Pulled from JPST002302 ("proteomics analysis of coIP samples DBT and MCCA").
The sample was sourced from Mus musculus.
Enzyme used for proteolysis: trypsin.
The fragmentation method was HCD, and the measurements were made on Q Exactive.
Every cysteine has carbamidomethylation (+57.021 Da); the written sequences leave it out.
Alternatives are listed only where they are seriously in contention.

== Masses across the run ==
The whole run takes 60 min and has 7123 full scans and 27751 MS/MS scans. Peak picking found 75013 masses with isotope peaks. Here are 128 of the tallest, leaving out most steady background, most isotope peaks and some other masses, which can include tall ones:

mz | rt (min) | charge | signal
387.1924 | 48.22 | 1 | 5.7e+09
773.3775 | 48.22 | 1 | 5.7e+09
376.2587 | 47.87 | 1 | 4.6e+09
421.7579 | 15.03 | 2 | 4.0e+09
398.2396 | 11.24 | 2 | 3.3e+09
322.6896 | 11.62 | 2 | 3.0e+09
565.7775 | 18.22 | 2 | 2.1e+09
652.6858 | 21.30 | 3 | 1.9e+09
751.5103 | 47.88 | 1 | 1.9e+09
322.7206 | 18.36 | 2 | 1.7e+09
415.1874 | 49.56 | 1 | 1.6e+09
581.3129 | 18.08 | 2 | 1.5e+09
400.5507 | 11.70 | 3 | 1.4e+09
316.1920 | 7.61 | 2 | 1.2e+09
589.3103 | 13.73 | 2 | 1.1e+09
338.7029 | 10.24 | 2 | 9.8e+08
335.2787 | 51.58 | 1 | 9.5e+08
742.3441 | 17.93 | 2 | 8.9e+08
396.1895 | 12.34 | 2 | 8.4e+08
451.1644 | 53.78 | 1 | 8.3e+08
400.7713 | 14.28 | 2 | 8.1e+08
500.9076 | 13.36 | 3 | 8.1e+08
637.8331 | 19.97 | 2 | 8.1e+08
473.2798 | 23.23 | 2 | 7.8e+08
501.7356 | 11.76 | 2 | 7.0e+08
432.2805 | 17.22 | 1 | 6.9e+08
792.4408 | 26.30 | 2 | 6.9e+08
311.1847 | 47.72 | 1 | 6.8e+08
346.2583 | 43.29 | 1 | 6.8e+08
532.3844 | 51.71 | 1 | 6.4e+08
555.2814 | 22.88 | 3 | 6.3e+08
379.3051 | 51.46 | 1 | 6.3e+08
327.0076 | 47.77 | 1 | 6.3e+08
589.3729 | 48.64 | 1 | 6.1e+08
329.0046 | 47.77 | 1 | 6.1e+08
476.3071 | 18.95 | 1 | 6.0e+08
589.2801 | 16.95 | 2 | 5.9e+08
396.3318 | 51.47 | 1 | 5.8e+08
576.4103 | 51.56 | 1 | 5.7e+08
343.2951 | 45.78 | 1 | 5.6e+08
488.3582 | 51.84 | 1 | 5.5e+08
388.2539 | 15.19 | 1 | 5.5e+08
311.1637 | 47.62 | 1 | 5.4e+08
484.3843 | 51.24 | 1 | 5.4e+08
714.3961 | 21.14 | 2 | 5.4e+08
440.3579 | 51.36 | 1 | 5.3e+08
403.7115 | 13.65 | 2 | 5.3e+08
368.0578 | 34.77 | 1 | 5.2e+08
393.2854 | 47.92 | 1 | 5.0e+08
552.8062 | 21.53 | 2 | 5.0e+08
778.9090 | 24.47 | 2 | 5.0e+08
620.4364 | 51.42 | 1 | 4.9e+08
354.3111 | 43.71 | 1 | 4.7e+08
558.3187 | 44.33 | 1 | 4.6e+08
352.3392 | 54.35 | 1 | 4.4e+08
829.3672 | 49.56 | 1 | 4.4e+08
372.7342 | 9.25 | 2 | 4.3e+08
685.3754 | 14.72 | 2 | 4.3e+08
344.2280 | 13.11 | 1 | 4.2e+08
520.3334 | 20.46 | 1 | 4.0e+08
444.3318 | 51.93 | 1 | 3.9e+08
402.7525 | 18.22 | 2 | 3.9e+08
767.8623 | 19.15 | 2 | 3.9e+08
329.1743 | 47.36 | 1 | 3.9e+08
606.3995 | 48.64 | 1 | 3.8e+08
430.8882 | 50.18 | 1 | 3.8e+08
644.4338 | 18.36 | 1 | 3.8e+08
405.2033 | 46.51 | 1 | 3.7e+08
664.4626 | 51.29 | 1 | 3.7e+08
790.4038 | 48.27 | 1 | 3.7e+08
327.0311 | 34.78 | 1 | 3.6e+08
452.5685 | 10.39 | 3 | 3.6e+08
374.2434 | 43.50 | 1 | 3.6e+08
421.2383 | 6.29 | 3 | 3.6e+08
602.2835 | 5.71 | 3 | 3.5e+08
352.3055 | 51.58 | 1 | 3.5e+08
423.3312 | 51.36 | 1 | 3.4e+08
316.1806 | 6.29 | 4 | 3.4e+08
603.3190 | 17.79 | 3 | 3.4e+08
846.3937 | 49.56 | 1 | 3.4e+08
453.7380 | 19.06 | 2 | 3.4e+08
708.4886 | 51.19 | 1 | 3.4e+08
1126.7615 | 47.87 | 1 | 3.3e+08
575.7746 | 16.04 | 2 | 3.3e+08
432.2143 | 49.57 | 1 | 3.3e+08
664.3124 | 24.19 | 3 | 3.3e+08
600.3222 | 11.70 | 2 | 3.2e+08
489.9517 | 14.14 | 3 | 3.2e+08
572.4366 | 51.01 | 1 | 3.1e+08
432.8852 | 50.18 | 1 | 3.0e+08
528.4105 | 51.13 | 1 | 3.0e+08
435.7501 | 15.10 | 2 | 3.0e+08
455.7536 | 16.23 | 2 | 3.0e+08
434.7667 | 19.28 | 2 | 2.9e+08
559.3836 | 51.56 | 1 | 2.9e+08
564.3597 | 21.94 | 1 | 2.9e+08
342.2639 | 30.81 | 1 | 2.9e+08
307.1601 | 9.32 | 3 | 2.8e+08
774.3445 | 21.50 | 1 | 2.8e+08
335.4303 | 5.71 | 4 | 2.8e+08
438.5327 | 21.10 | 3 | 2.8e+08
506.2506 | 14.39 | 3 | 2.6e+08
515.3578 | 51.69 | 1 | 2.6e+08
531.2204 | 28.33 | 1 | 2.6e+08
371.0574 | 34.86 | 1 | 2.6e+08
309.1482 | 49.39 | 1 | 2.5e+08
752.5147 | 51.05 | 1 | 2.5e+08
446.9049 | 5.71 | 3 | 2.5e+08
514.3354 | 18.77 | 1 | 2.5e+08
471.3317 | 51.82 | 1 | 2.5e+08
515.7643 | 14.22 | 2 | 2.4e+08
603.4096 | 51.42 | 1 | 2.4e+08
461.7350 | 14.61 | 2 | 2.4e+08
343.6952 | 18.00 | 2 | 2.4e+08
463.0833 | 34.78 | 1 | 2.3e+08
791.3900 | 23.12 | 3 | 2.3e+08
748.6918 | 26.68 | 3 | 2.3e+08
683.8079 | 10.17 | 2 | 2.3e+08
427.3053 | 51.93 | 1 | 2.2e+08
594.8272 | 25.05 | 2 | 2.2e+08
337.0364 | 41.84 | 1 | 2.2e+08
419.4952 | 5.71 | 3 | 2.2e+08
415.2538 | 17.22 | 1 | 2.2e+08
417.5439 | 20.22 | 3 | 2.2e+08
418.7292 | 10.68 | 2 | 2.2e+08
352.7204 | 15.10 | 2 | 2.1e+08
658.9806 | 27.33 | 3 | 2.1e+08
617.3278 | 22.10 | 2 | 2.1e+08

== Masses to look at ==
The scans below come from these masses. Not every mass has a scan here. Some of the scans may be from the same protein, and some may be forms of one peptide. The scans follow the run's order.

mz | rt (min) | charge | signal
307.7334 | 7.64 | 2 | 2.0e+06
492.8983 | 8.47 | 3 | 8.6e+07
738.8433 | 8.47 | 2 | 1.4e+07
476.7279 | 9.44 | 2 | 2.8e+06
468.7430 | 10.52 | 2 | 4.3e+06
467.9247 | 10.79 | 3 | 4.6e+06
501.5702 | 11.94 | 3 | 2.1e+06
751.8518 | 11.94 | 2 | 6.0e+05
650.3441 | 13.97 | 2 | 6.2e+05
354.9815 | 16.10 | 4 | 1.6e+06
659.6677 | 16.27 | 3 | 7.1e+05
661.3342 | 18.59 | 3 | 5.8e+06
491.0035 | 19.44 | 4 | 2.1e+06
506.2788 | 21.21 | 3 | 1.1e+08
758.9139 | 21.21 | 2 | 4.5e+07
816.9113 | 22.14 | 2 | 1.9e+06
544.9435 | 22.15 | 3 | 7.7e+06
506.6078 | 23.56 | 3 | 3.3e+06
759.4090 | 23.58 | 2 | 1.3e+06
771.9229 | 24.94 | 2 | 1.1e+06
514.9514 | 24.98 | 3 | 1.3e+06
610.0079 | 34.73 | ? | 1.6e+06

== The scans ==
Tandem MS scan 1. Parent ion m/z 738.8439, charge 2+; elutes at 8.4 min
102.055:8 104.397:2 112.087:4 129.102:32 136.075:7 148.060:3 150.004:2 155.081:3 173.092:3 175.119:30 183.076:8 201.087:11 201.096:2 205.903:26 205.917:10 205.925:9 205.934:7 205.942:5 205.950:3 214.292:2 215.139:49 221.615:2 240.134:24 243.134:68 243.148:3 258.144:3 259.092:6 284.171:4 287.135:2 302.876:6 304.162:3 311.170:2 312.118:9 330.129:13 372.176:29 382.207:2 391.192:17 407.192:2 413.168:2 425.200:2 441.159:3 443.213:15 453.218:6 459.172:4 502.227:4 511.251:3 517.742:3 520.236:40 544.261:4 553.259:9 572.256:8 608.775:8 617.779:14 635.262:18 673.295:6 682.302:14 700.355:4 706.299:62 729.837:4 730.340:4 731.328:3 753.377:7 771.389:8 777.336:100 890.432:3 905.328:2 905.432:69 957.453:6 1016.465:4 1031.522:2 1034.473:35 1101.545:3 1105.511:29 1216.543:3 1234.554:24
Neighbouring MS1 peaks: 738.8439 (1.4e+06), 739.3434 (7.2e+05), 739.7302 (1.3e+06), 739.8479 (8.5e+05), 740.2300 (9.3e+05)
Assigned peaks:
* 102.055 = imm(E)
* 112.087 = imm(R-NH3)
* 173.092 = int(EA-CO)
* 175.119 = y1
* 183.076 = int(EA-H2O)
* 201.087 = int(EA)
* 215.139 = a2
* 240.134 = int(EK-H2O)
* 243.134 = b2
* 258.144 = int(EK)
* 259.092 = int(EE)
* 287.135 = y2-NH3
* 304.162 = y2
* 312.118 = int(EEA-H2O)
* 330.129 = int(EEA)
* 372.176 = b3
* 391.192 = y3
* 425.200 = b4-H2O
* 443.213 = b4
* 453.218 = y8++
* 459.172 = int(EEAE)
* 502.227 = y4-H2O
* 517.742 = y9++
* 520.236 = y4
* 544.261 = a5
* 553.259 = y10++
* 572.256 = b5
* 608.775 = y11-H2O++
* 617.779 = y11++
* 635.262 = y5
* 673.295 = y12-H2O++
* 682.302 = y12++
* 700.355 = b6
* 706.299 = y6
* 729.837 = p-H2O++
* 730.340 = p-H2O++ M+1
* 753.377 = b7-H2O
* 771.389 = b7
* 777.336 = y7
* 905.432 = y8
* 957.453 = b9
* 1016.465 = y9-H2O
* 1034.473 = y9
* 1105.511 = y10
* 1216.543 = y11-H2O
* 1234.554 = y11
ID: LEEAEKAADESER
ID confidence: 99%
Protein: Tropomyosin alpha-1 chain (Tpm1, P58771) (or a close relative)

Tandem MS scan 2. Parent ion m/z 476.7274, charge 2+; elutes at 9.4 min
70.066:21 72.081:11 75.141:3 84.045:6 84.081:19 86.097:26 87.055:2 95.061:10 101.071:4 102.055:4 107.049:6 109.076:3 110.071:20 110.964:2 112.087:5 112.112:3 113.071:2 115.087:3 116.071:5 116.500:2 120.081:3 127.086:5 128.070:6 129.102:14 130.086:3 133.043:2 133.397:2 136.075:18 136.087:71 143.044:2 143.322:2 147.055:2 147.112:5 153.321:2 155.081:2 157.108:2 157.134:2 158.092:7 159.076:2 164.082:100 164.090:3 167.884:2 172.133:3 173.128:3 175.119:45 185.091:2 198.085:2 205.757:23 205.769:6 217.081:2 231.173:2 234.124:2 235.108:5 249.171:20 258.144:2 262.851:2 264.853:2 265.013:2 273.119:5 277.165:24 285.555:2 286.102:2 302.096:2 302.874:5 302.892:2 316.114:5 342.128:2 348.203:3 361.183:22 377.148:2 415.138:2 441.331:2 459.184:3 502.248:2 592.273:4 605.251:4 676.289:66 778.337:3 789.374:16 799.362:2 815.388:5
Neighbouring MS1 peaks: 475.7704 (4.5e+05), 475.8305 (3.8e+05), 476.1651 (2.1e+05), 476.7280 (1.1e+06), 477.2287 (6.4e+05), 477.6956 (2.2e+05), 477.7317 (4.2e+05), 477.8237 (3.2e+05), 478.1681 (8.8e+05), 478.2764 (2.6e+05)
Assigned peaks:
* 84.045 = imm(E-H2O)
* 86.097 = imm(L/I)
* 102.055 = imm(E)
* 110.071 = imm(H)
* 112.087 = imm(R-NH3)
* 136.087 = a1
* 157.108 = y1-H2O
* 158.092 = y1-NH3
* 164.082 = b1
* 175.119 = y1
* 249.171 = a2
* 273.119 = y2-NH3
* 277.165 = b2
* 302.096 = int(DAD)
* 316.114 = int(AED)
* 348.203 = b3
* 361.183 = y3
* 459.184 = y4-NH3
* 592.273 = b5
* 605.251 = y5
* 676.289 = y6
* 778.337 = b7
* 789.374 = y7
ID: [+26.0157]-HIAEDADR
ID confidence: 85%
Protein: Tropomyosin alpha-1 chain (Tpm1, P58771)

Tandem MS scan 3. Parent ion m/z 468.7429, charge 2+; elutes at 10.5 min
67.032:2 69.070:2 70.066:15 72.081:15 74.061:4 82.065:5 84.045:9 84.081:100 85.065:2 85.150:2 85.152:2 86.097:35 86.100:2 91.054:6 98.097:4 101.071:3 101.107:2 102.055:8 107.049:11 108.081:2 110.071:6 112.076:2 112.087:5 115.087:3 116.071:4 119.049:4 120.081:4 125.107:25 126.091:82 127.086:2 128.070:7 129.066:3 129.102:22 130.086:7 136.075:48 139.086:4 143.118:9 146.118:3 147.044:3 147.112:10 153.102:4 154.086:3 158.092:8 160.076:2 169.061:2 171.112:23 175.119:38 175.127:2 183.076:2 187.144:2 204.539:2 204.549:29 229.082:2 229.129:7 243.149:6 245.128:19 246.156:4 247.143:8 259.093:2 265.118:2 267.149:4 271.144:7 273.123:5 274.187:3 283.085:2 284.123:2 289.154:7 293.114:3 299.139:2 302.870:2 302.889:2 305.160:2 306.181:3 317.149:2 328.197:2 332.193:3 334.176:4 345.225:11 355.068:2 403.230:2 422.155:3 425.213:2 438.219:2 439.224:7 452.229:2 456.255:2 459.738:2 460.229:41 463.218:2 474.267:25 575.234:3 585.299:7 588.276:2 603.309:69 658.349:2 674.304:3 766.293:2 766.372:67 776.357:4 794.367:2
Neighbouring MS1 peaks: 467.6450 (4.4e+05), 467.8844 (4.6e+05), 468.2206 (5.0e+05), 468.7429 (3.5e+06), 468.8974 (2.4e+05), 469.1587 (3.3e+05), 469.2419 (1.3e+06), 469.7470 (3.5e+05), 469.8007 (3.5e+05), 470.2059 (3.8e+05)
Assigned peaks:
* 72.081 = imm(V)
* 84.045 = imm(E-H2O)
* 84.081 = imm(K-NH3)
* 101.107 = imm(K)
* 102.055 = imm(E)
* 112.087 = imm(R-NH3)
* 136.075 = imm(Y)
* 143.118 = a1
* 158.092 = y1-NH3
* 171.112 = b1
* 175.119 = y1
* 229.129 = y2-NH3
* 246.156 = y2
* 259.093 = int(EE)
* 265.118 = int(YE-CO)
* 293.114 = int(YE)
* 306.181 = a2
* 317.149 = b2-NH3
* 328.197 = y3-NH3
* 334.176 = b2
* 345.225 = y3
* 422.155 = int(YEE)
* 456.255 = y4-H2O
* 459.738 = p-H2O++
* 460.229 = p-NH3++
* 463.218 = b3
* 474.267 = y4
* 575.234 = b4-NH3
* 585.299 = y5-H2O
* 603.309 = y5
* 674.304 = b5-NH3
* 766.372 = y6
ID: [+42.0106]-KYEEVAR
ID confidence: 90%
Protein: Tropomyosin alpha-1 chain (Tpm1, P58771) (or a close relative)

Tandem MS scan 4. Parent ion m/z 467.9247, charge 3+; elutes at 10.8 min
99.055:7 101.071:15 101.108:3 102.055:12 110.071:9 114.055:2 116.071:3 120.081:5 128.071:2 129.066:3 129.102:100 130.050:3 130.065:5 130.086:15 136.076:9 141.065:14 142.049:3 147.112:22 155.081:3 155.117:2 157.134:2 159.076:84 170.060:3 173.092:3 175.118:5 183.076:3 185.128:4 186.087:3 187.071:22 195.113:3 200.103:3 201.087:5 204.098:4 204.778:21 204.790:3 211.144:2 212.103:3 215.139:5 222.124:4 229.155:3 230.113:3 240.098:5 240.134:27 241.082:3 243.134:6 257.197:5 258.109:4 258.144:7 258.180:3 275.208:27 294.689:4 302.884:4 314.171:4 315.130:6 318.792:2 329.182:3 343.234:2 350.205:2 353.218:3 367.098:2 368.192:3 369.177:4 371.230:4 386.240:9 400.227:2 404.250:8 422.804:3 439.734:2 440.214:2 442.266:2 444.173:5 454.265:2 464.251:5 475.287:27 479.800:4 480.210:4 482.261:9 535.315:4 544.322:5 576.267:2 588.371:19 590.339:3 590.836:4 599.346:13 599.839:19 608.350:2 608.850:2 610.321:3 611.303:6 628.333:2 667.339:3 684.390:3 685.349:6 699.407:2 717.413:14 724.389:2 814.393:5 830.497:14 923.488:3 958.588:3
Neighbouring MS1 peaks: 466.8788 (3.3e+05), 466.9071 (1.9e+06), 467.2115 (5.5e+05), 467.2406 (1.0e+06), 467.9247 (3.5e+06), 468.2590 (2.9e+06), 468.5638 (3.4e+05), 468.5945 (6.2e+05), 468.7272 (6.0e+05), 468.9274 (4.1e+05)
Assigned peaks:
* 101.071 = imm(Q)
* 101.108 = imm(K)
* 102.055 = imm(E)
* 129.102 = y1-H2O
* 130.086 = y1-NH3
* 147.112 = y1
* 157.134 = int(LA-CO)
* 159.076 = a2
* 173.092 = int(AE-CO)
* 183.076 = int(AE-H2O)
* 185.128 = int(LA)
* 187.071 = b2
* 200.103 = int(AQ)
* 201.087 = int(AE)
* 215.139 = int(LE-CO)
* 230.113 = int(QE-CO)
* 240.098 = int(QE-H2O)
* 240.134 = int(EK-H2O)
* 243.134 = int(LE)
* 257.197 = y2-H2O
* 258.109 = int(QE)
* 258.144 = int(EK)
* 258.180 = y2-NH3
* 275.208 = y2
* 294.689 = y5++
* 314.171 = int(ELA)
* 315.130 = b3
* 329.182 = int(AEK)
* 350.205 = y6-H2O++
* 353.218 = int(EKL-H2O)
* 371.230 = int(EKL)
* 386.240 = y3-H2O
* 404.250 = y3
* 442.266 = int(LAEK)
* 444.173 = b4
* 475.287 = y4
* 479.800 = y8++
* 535.315 = y9-H2O++
* 544.322 = y9++
* 588.371 = y5
* 599.346 = y10-H2O++
* 599.839 = y10-NH3++
* 608.350 = y10++
* 608.850 = y10++ M+1
* 628.333 = b11++
* 667.339 = b6-H2O
* 685.349 = b6
* 699.407 = y6-H2O
* 717.413 = y6
* 814.393 = b7
* 830.497 = y7
* 958.588 = y8
ID: DAQEKLELAEKK
ID confidence: 99%
Protein: Tropomyosin alpha-1 chain (Tpm1, P58771) (or a close relative)

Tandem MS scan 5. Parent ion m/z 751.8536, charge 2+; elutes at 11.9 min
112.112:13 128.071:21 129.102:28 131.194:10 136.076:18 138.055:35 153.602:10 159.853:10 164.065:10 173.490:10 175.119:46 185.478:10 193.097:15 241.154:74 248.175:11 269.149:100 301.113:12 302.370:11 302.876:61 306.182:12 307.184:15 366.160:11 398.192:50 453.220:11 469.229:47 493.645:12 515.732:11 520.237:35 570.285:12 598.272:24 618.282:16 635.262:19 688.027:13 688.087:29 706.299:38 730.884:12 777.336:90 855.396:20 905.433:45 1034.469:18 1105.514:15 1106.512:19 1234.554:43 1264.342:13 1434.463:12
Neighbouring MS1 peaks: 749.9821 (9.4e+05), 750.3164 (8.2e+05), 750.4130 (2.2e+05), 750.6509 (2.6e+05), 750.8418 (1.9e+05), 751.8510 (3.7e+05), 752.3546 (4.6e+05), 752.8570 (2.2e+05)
Compared with scan 1, this peptide measures about 26.02 Da heavier. Recurring here: scan 1's y5, y6, y7, y8, y8++, y9, y10 and y11. Shifted by that mass: that scan's b2 to 269.149, b3 to 398.192, b4 to 469.229, b5 to 598.272.
Assigned peaks:
* 112.112 = a1
* 175.119 = y1
* 241.154 = a2
* 269.149 = b2
* 398.192 = b3
* 453.220 = y8++
* 469.229 = b4
* 520.237 = y4
* 598.272 = b5
* 635.262 = y5
* 706.299 = y6
* 777.336 = y7
* 905.433 = y8
* 1034.469 = y9
* 1105.514 = y10
* 1106.512 = y10 M+1
* 1234.554 = y11
ID: [+26.0157]-LEEAEKAADESER
ID confidence: 90%
Protein: Tropomyosin alpha-1 chain (Tpm1, P58771) (or a close relative)

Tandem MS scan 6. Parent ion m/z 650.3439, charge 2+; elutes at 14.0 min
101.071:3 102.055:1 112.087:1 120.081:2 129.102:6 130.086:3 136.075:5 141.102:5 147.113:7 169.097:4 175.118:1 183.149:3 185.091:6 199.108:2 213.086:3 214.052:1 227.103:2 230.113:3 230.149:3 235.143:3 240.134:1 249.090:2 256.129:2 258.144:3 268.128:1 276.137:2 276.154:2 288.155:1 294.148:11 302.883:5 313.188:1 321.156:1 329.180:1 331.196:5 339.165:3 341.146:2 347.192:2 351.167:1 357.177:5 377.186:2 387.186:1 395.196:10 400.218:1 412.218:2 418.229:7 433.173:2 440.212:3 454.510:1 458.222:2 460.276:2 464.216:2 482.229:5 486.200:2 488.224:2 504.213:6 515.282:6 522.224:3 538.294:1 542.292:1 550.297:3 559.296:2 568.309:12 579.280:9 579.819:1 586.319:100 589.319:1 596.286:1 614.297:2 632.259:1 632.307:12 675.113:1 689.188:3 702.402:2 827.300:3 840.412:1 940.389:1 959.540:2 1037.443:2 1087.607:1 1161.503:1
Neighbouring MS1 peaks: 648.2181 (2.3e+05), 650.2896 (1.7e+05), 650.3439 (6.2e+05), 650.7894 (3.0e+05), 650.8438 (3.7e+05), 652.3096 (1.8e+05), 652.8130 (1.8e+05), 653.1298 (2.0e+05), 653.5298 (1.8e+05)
Assigned peaks:
* 101.071 = imm(Q)
* 102.055 = imm(E)
* 129.102 = y1-H2O
* 130.086 = y1-NH3
* 147.113 = y1
* 185.091 = a2
* 213.086 = b2
* 258.144 = y2-H2O
* 276.154 = y2
* 329.180 = y3-H2O
* 341.146 = b3
* 347.192 = y3
* 460.276 = y4
* 579.819 = y10++
* 589.319 = y5
* 702.402 = y6
* 840.412 = b7
* 959.540 = y8
* 1087.607 = y9
ID: [+26.0157]-DAQEKLELAEK
ID confidence: 40%
Protein: Tropomyosin alpha-1 chain (Tpm1, P58771) (or a close relative), if the peptide is right

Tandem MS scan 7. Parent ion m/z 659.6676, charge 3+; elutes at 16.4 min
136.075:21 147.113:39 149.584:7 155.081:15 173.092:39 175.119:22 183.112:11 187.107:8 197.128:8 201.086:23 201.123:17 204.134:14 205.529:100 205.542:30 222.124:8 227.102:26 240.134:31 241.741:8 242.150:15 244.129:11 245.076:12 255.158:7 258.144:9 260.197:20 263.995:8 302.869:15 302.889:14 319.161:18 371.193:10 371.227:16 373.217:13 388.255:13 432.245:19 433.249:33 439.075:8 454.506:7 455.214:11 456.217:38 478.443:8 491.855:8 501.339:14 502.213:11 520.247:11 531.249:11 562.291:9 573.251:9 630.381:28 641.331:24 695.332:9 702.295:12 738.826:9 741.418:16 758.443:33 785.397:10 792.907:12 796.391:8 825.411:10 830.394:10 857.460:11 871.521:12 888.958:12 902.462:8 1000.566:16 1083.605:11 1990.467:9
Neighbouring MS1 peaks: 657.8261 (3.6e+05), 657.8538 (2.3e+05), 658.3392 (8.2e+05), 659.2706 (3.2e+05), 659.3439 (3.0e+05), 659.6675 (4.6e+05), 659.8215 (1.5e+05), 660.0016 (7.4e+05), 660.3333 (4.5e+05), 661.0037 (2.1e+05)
Assigned peaks:
* 147.113 = y1
* 173.092 = a2
* 201.086 = b2
* 260.197 = y2
* 371.193 = int(EIQ)
* 371.227 = y3-NH3
* 388.255 = y3
* 501.339 = y4
* 502.213 = int(Q[+0.9840]KDE)
* 573.251 = b5
* 630.381 = y5
* 702.295 = b6
* 738.826 = b12++
* 741.418 = y6-NH3
* 758.443 = y6
* 830.394 = b7
* 871.521 = y7
* 888.958 = y14++
* 1000.566 = y8
* 1083.605 = y9-CH4SO
ID: AQ[+0.9840]KDEEKM[+15.9949]EIQEIQLK
ID confidence: 98%
Protein: Tropomyosin alpha-1 chain (Tpm1, P58771)

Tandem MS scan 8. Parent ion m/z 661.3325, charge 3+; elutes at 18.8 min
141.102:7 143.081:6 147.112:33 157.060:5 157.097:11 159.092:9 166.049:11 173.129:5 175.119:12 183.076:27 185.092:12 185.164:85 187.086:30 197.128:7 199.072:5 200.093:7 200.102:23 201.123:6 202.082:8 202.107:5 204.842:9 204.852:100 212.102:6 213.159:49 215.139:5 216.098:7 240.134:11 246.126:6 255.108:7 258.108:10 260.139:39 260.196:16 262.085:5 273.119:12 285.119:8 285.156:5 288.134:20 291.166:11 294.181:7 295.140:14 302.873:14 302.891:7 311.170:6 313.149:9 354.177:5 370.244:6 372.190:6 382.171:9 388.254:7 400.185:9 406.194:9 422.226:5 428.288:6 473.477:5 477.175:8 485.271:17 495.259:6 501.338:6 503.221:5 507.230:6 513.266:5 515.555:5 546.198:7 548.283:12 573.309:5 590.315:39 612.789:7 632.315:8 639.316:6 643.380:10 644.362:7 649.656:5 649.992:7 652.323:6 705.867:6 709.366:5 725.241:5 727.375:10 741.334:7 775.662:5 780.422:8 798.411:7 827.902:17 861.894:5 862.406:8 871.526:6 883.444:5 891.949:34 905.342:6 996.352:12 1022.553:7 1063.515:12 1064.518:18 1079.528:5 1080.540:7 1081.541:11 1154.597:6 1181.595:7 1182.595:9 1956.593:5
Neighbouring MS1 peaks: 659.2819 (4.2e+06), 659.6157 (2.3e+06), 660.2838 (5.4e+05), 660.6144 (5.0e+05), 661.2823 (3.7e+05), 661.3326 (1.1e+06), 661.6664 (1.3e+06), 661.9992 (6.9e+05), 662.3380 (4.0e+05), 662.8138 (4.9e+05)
Compared with scan 7, the neutral mass is about 4.99 Da heavier. Shared peaks include that scan's y1, y2, y3, y4 and y7. Shifted by that mass, divided by the ion's charge: that scan's b12++ to 741.334.
Assigned peaks:
* 147.112 = y1
* 183.076 = b2-NH3
* 200.102 = b2
* 260.196 = y2
* 311.170 = b3-NH3
* 370.244 = y3-H2O
* 388.254 = y3
* 501.338 = y4
* 705.867 = y11++
* 741.334 = b12++
* 827.902 = y13++
* 861.894 = b14++
* 871.526 = y7
* 883.444 = y14-NH3++
* 891.949 = y14++
* 1022.553 = y8
ID: AQKDEEKMEIQEIQLK + a sodium ion in place of a proton (+21.982 Da) (site open)
ID confidence: 90%
Protein: Tropomyosin alpha-1 chain (Tpm1, P58771)

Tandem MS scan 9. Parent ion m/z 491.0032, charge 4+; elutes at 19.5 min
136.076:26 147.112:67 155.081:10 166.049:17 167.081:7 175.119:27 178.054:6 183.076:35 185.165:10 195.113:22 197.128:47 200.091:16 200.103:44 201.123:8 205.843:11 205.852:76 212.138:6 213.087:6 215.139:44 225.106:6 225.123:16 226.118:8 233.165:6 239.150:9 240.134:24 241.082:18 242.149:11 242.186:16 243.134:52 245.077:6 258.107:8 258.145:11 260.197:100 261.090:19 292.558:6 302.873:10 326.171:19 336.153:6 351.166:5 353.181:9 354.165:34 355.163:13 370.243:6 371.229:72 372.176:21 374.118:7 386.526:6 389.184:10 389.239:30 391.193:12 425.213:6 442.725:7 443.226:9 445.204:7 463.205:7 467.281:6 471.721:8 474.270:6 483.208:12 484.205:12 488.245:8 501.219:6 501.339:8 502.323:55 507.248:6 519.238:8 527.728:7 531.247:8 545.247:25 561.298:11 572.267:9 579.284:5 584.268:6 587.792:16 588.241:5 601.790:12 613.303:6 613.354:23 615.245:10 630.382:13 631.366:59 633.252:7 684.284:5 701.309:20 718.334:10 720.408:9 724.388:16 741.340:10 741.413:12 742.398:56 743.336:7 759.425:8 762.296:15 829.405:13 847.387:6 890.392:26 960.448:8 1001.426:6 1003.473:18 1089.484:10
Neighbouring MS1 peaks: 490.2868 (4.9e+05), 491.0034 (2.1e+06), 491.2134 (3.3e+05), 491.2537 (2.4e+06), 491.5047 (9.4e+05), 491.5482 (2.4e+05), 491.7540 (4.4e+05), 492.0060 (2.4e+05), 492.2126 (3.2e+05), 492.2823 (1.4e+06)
Against scan 8, this peptide measures about 20.99 Da lighter. Shared peaks include that scan's b2, y1 and y2.
Assigned peaks:
* 147.112 = y1
* 183.076 = b2-NH3
* 200.103 = b2
* 242.186 = y2-H2O
* 260.197 = y2
* 354.165 = int(EIQ[+0.9840]-H2O)
* 371.229 = y3-H2O
* 372.176 = int(EIQ[+0.9840])
* 374.118 = int(DEE)
* 389.184 = int(EKM)
* 389.239 = y3
* 425.213 = b4-H2O
* 443.226 = b4
* 471.721 = b8-H2O++
* 502.323 = y4
* 545.247 = b9++
* 572.267 = b5
* 601.790 = b10++
* 613.354 = y5-H2O
* 631.366 = y5
* 684.284 = b6-NH3
* 701.309 = b6
* 741.413 = y6-H2O
* 742.398 = y6-NH3
* 759.425 = y6
* 829.405 = b7
* 960.448 = b8
* 1089.484 = b9
ID: AQKDEEKMEIQEIQ[+0.9840]LK
ID confidence: 99%
Protein: Tropomyosin alpha-1 chain (Tpm1, P58771)

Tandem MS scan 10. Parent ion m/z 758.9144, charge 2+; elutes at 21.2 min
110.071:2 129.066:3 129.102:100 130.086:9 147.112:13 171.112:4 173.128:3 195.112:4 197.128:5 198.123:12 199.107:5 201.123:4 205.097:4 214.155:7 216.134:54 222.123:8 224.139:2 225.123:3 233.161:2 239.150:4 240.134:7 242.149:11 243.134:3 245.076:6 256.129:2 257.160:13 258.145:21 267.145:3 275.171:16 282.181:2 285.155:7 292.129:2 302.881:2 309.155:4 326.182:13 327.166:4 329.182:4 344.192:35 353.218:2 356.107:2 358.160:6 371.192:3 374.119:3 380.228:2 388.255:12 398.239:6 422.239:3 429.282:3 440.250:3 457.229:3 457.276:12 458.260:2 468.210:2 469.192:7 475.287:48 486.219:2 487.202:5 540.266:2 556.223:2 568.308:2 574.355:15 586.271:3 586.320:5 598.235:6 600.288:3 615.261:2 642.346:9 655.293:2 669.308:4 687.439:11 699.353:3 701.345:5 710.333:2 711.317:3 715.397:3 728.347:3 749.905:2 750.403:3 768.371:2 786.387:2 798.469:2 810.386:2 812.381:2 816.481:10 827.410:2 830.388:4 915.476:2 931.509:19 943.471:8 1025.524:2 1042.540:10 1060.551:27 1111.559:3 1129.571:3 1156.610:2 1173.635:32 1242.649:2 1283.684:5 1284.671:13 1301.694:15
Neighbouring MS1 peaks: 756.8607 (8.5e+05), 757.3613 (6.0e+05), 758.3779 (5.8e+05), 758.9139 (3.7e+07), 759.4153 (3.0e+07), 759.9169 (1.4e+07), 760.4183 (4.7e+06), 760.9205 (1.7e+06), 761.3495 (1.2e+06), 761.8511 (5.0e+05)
Assigned peaks:
* 129.102 = y1-H2O
* 130.086 = y1-NH3
* 147.112 = y1
* 173.128 = int(SL-CO)
* 198.123 = b2-H2O
* 199.107 = b2-NH3
* 201.123 = int(SL)
* 214.155 = int(QL-CO)
* 216.134 = b2
* 225.123 = int(LE-H2O)
* 242.149 = int(QL)
* 243.134 = int(LE)
* 245.076 = int(ED)
* 257.160 = y2-H2O
* 258.145 = y2-NH3
* 275.171 = y2
* 326.182 = b3-H2O
* 327.166 = b3-NH3
* 329.182 = int(SLQ)
* 344.192 = b3
* 356.107 = int(EDE-H2O)
* 358.160 = int(LED)
* 371.192 = int(QLE)
* 374.119 = int(EDE)
* 388.255 = y3
* 429.282 = a4
* 440.250 = b4-NH3
* 457.229 = int(DELV)
* 457.276 = b4
* 458.260 = y4-NH3
* 475.287 = y4
* 486.219 = int(QLED)
* 487.202 = int(LEDE)
* 568.308 = b5-H2O
* 574.355 = y5
* 586.320 = b5
* 642.346 = y11-H2O++
* 687.439 = y6
* 701.345 = b6
* 715.397 = y12++
* 749.905 = p-H2O++
* 750.403 = p-NH3++
* 798.469 = y7-H2O
* 812.381 = b7-H2O
* 816.481 = y7
* 830.388 = b7
* 915.476 = a8
* 931.509 = y8
* 943.471 = b8
* 1042.540 = b9
* 1060.551 = y9
* 1111.559 = b10-H2O
* 1129.571 = b10
* 1156.610 = y10-NH3
* 1173.635 = y10
* 1242.649 = b11
* 1283.684 = y11-H2O
* 1284.671 = y11-NH3
* 1301.694 = y11
ID: SKQLEDELVSLQK
ID confidence: 99%
Protein: Tropomyosin alpha-1 chain (Tpm1, P58771)

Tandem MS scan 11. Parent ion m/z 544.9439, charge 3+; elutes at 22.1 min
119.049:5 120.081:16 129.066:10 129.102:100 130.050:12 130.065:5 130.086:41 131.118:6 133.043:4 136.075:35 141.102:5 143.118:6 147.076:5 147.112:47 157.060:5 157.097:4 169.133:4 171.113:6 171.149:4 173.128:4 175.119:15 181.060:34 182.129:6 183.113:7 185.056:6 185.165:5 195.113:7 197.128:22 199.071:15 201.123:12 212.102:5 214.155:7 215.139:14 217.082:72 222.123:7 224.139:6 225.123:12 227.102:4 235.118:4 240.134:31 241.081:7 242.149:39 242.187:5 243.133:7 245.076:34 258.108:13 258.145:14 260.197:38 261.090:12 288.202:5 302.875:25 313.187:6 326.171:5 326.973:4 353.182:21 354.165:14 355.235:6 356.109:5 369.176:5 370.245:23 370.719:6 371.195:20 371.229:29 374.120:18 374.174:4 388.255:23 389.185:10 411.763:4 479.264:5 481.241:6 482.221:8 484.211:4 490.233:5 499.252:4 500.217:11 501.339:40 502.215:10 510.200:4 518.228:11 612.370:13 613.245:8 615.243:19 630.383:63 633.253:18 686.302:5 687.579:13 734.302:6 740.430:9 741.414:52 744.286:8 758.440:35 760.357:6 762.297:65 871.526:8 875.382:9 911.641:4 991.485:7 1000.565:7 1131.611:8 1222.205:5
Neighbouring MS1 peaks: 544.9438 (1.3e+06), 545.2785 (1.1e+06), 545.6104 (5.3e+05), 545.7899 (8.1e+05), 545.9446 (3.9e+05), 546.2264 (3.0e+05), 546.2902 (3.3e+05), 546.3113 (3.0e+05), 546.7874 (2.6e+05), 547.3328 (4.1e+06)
Assigned peaks:
* 129.102 = y1-H2O
* 130.086 = y1-NH3
* 147.112 = y1
* 214.155 = int(LQ-CO)
* 215.139 = int(EL-CO)
* 217.082 = a2
* 225.123 = int(EL-H2O)
* 240.134 = int(EK-H2O)
* 242.149 = int(LQ)
* 242.187 = y2-H2O
* 243.133 = int(EL)
* 245.076 = b2
* 258.108 = int(QE)
* 258.145 = int(EK)
* 260.197 = y2
* 261.090 = int(ME)
* 353.182 = int(ELQ-H2O)
* 355.235 = int(IQL)
* 356.109 = b3-H2O
* 370.245 = y3-H2O
* 370.719 = y6-H2O++
* 371.195 = int(ELQ)
* 371.229 = y3-NH3
* 374.120 = b3
* 374.174 = int(MEL)
* 388.255 = y3
* 389.185 = int(EKM)
* 499.252 = int(QEIQ)
* 501.339 = y4
* 502.215 = b4
* 518.228 = int(EEKM)
* 612.370 = y5-H2O
* 615.243 = b5-H2O
* 630.383 = y5
* 633.253 = b5
* 734.302 = a6
* 740.430 = y6-H2O
* 741.414 = y6-NH3
* 744.286 = b6-H2O
* 758.440 = y6
* 762.297 = b6
* 871.526 = y7
* 875.382 = b7
* 1000.565 = y8
* 1131.611 = y9
ID: DEEKMELQEIQLK
ID confidence: 50%
Other possibilities: DEEKMEIQEIQLK, probability 50%
The I/L forms fit the peaks equally well.
Protein: Tropomyosin alpha-1 chain (Tpm1, P58771) (or a close relative)

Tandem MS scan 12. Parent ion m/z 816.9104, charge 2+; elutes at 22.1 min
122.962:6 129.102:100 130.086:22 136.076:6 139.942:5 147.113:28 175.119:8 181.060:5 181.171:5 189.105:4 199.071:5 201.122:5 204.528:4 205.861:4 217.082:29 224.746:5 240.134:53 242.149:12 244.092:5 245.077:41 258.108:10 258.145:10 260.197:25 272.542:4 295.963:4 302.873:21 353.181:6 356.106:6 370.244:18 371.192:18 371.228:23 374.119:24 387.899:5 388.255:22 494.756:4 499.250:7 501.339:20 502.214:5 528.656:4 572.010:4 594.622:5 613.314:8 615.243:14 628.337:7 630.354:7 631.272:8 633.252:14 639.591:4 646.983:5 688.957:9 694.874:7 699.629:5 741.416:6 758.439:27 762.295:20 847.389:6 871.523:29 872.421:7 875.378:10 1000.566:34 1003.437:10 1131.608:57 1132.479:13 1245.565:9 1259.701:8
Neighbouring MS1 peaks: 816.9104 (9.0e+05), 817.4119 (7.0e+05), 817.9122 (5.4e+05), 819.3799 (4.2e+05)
Assigned peaks:
* 129.102 = y1-H2O
* 130.086 = y1-NH3
* 147.113 = y1
* 217.082 = a2
* 240.134 = int(EK-H2O)
* 242.149 = int(LQ)
* 245.077 = b2
* 258.108 = int(QE)
* 258.145 = int(EK)
* 260.197 = y2
* 353.181 = int(ELQ-H2O)
* 356.106 = b3-H2O
* 370.244 = y3-H2O
* 371.192 = int(ELQ)
* 371.228 = y3-NH3
* 374.119 = b3
* 388.255 = y3
* 499.250 = int(QEIQ)
* 501.339 = y4
* 502.214 = b4
* 615.243 = b5-H2O
* 630.354 = y10++
* 633.252 = b5
* 694.874 = y11++
* 741.416 = y6-NH3
* 758.439 = y6
* 762.295 = b6
* 847.389 = a7
* 871.523 = y7
* 875.378 = b7
* 1000.566 = y8
* 1003.437 = b8
* 1131.608 = y9
* 1132.479 = b9
* 1245.565 = b10
* 1259.701 = y10
ID: DEEKMELQEIQLK
ID confidence: 50%
Other possibilities: DEEKMEIQEIQLK, probability 50%
The I/L forms fit the peaks equally well.
Protein: Tropomyosin alpha-1 chain (Tpm1, P58771) (or a close relative)

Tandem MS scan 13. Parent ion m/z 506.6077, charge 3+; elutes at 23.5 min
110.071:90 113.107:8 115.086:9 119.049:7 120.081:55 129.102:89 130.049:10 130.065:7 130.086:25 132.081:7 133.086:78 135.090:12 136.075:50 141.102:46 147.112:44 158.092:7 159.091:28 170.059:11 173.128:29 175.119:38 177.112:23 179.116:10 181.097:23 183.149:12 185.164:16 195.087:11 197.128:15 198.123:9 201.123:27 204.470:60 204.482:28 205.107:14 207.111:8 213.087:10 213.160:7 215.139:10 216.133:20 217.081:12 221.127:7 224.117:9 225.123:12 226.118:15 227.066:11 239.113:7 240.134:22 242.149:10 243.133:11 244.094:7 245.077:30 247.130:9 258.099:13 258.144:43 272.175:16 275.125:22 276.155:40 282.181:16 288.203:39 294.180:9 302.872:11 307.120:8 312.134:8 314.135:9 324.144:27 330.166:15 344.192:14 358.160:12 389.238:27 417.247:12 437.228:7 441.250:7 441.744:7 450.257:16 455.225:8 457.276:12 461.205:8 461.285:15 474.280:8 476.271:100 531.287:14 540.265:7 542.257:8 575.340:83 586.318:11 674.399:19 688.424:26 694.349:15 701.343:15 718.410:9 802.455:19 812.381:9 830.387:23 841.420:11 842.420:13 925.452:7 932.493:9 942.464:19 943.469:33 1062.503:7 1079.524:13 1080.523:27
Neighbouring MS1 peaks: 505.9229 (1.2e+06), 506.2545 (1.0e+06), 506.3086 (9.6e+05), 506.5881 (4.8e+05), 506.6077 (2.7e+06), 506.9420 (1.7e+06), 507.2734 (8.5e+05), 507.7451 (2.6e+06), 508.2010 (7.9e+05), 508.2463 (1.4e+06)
Relative to scan 10, the neutral mass is about 0.99 Da heavier. Recurring here: that scan's b2, b3, b4, b5, b6, b7, b8 and y1. Moved by the same mass: that scan's y2 to 276.155, y3 to 389.238, y4 to 476.271, y5 to 575.340, y6 to 688.424.
Assigned peaks:
* 129.102 = y1-H2O
* 130.086 = y1-NH3
* 147.112 = y1
* 198.123 = b2-H2O
* 216.133 = b2
* 258.144 = y2-H2O
* 276.155 = y2
* 330.166 = int(SLQ[+0.9840])
* 344.192 = b3
* 358.160 = int(LED)
* 389.238 = y3
* 457.276 = b4
* 476.271 = y4
* 575.340 = y5
* 586.318 = b5
* 688.424 = y6
* 701.343 = b6
* 812.381 = b7-H2O
* 830.387 = b7
* 925.452 = b8-H2O
* 932.493 = y8
* 943.469 = b8
ID: SKQLEDELVSLQ[+0.9840]K
ID confidence: 99%
Protein: Tropomyosin alpha-1 chain (Tpm1, P58771)

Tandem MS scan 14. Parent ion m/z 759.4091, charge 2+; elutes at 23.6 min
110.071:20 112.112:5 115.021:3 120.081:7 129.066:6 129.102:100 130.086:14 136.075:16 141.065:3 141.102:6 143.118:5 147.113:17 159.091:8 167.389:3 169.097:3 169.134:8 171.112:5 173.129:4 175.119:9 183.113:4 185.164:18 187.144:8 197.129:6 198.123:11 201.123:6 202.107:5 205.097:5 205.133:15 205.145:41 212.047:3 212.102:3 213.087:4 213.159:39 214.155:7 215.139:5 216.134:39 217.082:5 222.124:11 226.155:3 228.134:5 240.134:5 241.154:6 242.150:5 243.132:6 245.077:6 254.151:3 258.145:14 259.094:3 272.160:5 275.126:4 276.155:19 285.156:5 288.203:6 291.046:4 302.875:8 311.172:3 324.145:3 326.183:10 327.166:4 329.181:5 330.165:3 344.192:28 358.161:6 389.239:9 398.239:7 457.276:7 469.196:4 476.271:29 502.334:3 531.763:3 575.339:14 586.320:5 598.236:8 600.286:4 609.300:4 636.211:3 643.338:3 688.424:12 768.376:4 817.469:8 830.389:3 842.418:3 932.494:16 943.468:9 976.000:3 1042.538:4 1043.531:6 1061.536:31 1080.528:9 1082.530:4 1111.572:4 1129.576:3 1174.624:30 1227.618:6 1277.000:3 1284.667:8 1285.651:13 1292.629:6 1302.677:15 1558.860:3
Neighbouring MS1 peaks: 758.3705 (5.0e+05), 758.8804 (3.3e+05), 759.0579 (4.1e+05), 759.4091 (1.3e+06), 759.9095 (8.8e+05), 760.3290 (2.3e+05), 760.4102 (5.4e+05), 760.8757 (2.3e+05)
Same neutral mass as scan 13, at another charge and at about the same time. The peaks in common include that scan's b8, y1, y2, y3, y4, y5, y6 and y8.
Assigned peaks:
* 129.102 = y1-H2O
* 130.086 = y1-NH3
* 147.113 = y1
* 198.123 = b2-H2O
* 216.134 = b2
* 258.145 = y2-H2O
* 276.155 = y2
* 326.183 = b3-H2O
* 327.166 = b3-NH3
* 330.165 = int(SLQ[+0.9840])
* 344.192 = b3
* 358.161 = int(LED)
* 389.239 = y3
* 457.276 = b4
* 476.271 = y4
* 575.339 = y5
* 586.320 = b5
* 688.424 = y6
* 817.469 = y7
* 830.389 = b7
* 932.494 = y8
* 943.468 = b8
* 1042.538 = b9
* 1043.531 = y9-H2O
* 1061.536 = y9
* 1111.572 = b10-H2O
* 1129.576 = b10
* 1174.624 = y10
* 1284.667 = y11-H2O
* 1285.651 = y11-NH3
* 1302.677 = y11
ID: SKQLEDELVSLQ[+0.9840]K
ID confidence: 99%
Protein: Tropomyosin alpha-1 chain (Tpm1, P58771)

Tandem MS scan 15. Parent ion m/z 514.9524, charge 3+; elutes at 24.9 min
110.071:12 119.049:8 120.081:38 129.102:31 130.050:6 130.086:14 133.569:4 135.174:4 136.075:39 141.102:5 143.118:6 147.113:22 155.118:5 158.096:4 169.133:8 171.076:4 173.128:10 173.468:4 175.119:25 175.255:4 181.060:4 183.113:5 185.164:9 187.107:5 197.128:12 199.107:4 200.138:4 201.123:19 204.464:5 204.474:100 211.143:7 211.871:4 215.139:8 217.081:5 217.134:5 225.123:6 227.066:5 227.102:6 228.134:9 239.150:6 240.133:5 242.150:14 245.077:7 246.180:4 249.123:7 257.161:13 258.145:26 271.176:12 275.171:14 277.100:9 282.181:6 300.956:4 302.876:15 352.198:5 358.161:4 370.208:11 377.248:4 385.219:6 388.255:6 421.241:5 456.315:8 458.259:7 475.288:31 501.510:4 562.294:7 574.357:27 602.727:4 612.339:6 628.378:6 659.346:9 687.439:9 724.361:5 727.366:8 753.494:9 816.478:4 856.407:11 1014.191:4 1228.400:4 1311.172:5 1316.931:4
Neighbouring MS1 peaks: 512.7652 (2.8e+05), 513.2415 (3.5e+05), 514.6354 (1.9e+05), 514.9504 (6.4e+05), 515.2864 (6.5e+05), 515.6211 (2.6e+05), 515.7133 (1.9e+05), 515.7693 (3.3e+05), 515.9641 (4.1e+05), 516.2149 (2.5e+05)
Relative to scan 10, this peptide measures about 26.02 Da heavier. The peaks in common include scan 10's y1, y2, y3, y4, y5, y6 and y7. Shifted by that mass: that scan's b2 to 242.150, b3 to 370.208, b5 to 612.339, b6 to 727.366, b7 to 856.407.
Assigned peaks:
* 129.102 = y1-H2O
* 130.086 = y1-NH3
* 147.113 = y1
* 225.123 = b2-NH3
* 242.150 = b2
* 257.161 = y2-H2O
* 258.145 = y2-NH3
* 275.171 = y2
* 352.198 = b3-H2O
* 358.161 = int(LED)
* 370.208 = b3
* 388.255 = y3
* 458.259 = y4-NH3
* 475.288 = y4
* 574.357 = y5
* 612.339 = b5
* 687.439 = y6
* 727.366 = b6
* 816.478 = y7
* 856.407 = b7
ID: [+26.0157]-SKQLEDELVSLQK
ID confidence: 80%
Protein: Tropomyosin alpha-1 chain (Tpm1, P58771), if the peptide is right

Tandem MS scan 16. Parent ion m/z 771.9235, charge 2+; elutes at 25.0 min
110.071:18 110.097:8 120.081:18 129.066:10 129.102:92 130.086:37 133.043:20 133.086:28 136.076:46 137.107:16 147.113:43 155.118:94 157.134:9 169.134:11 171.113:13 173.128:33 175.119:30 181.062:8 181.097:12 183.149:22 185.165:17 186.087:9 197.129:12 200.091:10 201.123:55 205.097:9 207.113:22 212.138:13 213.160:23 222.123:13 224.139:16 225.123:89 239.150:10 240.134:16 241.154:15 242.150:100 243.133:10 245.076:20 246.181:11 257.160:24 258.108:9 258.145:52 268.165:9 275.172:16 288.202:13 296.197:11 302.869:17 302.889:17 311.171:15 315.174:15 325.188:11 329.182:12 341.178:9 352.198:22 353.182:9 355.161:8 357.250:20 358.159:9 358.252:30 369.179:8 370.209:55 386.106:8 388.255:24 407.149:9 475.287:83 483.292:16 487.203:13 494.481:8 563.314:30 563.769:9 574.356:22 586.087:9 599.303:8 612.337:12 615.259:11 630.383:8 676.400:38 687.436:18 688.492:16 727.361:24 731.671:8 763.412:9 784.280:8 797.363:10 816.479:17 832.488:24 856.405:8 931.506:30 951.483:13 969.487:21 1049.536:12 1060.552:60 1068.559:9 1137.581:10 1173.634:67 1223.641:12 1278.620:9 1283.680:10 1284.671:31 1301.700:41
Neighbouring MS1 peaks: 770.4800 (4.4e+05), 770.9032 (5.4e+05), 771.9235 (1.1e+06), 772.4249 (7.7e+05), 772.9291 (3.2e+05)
Relative to scan 10, this peptide measures about 26.02 Da heavier. Recurring here: that scan's y4, y5, y6, y7, y8, y9, y10 and y11. Moved by the same mass: that scan's b2 to 242.150, b3 to 370.209, b4 to 483.292, b5 to 612.337, b6 to 727.361.
Assigned peaks:
* 129.102 = y1-H2O
* 130.086 = y1-NH3
* 147.113 = y1
* 173.128 = int(SL-CO)
* 185.165 = int(LV-CO)
* 201.123 = int(SL)
* 213.160 = int(LV)
* 224.139 = b2-H2O
* 225.123 = b2-NH3
* 242.150 = b2
* 243.133 = int(LE)
* 245.076 = int(ED)
* 257.160 = y2-H2O
* 258.145 = y2-NH3
* 275.172 = y2
* 311.171 = int(SLQ-H2O)
* 329.182 = int(SLQ)
* 352.198 = b3-H2O
* 353.182 = b3-NH3
* 358.159 = int(LED)
* 370.209 = b3
* 388.255 = y3
* 475.287 = y4
* 483.292 = b4
* 487.203 = int(LEDE)
* 574.356 = y5
* 612.337 = b5
* 687.436 = y6
* 727.361 = b6
* 763.412 = p-NH3++
* 816.479 = y7
* 856.405 = b7
* 931.506 = y8
* 951.483 = b8-H2O
* 969.487 = b8
* 1060.552 = y9
* 1068.559 = b9
* 1137.581 = b10-H2O
* 1173.634 = y10
* 1283.680 = y11-H2O
* 1284.671 = y11-NH3
* 1301.700 = y11
ID: [+26.0157]-SKQLEDELVSLQK
ID confidence: 85%
Protein: Tropomyosin alpha-1 chain (Tpm1, P58771)

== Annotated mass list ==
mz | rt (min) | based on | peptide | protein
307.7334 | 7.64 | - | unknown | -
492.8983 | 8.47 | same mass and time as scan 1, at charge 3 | LEEAEKAADESER | Tpm1 (or a close relative)
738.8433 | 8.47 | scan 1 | LEEAEKAADESER | Tpm1 (or a close relative)
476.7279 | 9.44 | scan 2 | [+26.0157]-HIAEDADR | Tpm1
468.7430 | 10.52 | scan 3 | [+42.0106]-KYEEVAR | Tpm1 (or a close relative)
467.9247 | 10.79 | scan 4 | DAQEKLELAEKK | Tpm1 (or a close relative)
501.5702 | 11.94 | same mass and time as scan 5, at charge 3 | [+26.0157]-LEEAEKAADESER | Tpm1 (or a close relative)
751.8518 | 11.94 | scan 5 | [+26.0157]-LEEAEKAADESER | Tpm1 (or a close relative)
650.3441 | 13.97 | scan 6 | [+26.0157]-DAQEKLELAEK (only a guess) | Tpm1 (or a close relative), if the peptide is right
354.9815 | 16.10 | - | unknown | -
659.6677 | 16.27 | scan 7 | AQ[+0.9840]KDEEKM[+15.9949]EIQEIQLK | Tpm1
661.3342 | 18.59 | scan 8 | AQKDEEKMEIQEIQLK + a sodium ion in place of a proton (+21.982 Da) (site open) | Tpm1
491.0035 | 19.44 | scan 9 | AQKDEEKMEIQEIQ[+0.9840]LK | Tpm1
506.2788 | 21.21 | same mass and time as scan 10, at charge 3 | SKQLEDELVSLQK | Tpm1
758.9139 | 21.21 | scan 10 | SKQLEDELVSLQK | Tpm1
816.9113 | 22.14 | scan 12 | DEEKMELQEIQLK (I or L uncertain) | Tpm1 (or a close relative)
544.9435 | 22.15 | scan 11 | DEEKMELQEIQLK (I or L uncertain) | Tpm1 (or a close relative)
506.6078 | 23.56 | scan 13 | SKQLEDELVSLQ[+0.9840]K | Tpm1
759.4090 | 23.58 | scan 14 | SKQLEDELVSLQ[+0.9840]K | Tpm1
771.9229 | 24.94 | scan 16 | [+26.0157]-SKQLEDELVSLQK | Tpm1
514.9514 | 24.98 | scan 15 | [+26.0157]-SKQLEDELVSLQK (uncertain) | Tpm1, if the peptide is right
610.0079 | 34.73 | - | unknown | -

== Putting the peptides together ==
- Scans 1, 2, 3, 4, 5, 7, 8, 9, 10, 11, 12, 13, 14 and 16: 7 peptides of Tropomyosin alpha-1 chain (Tpm1, P58771). These scans cover residues 36-48, 66-77, 113-125, 134-149 and 153-167 of its 284 residues. 4 of the peptides could also come from a close relative. Scans 6 and 15 may belong here too.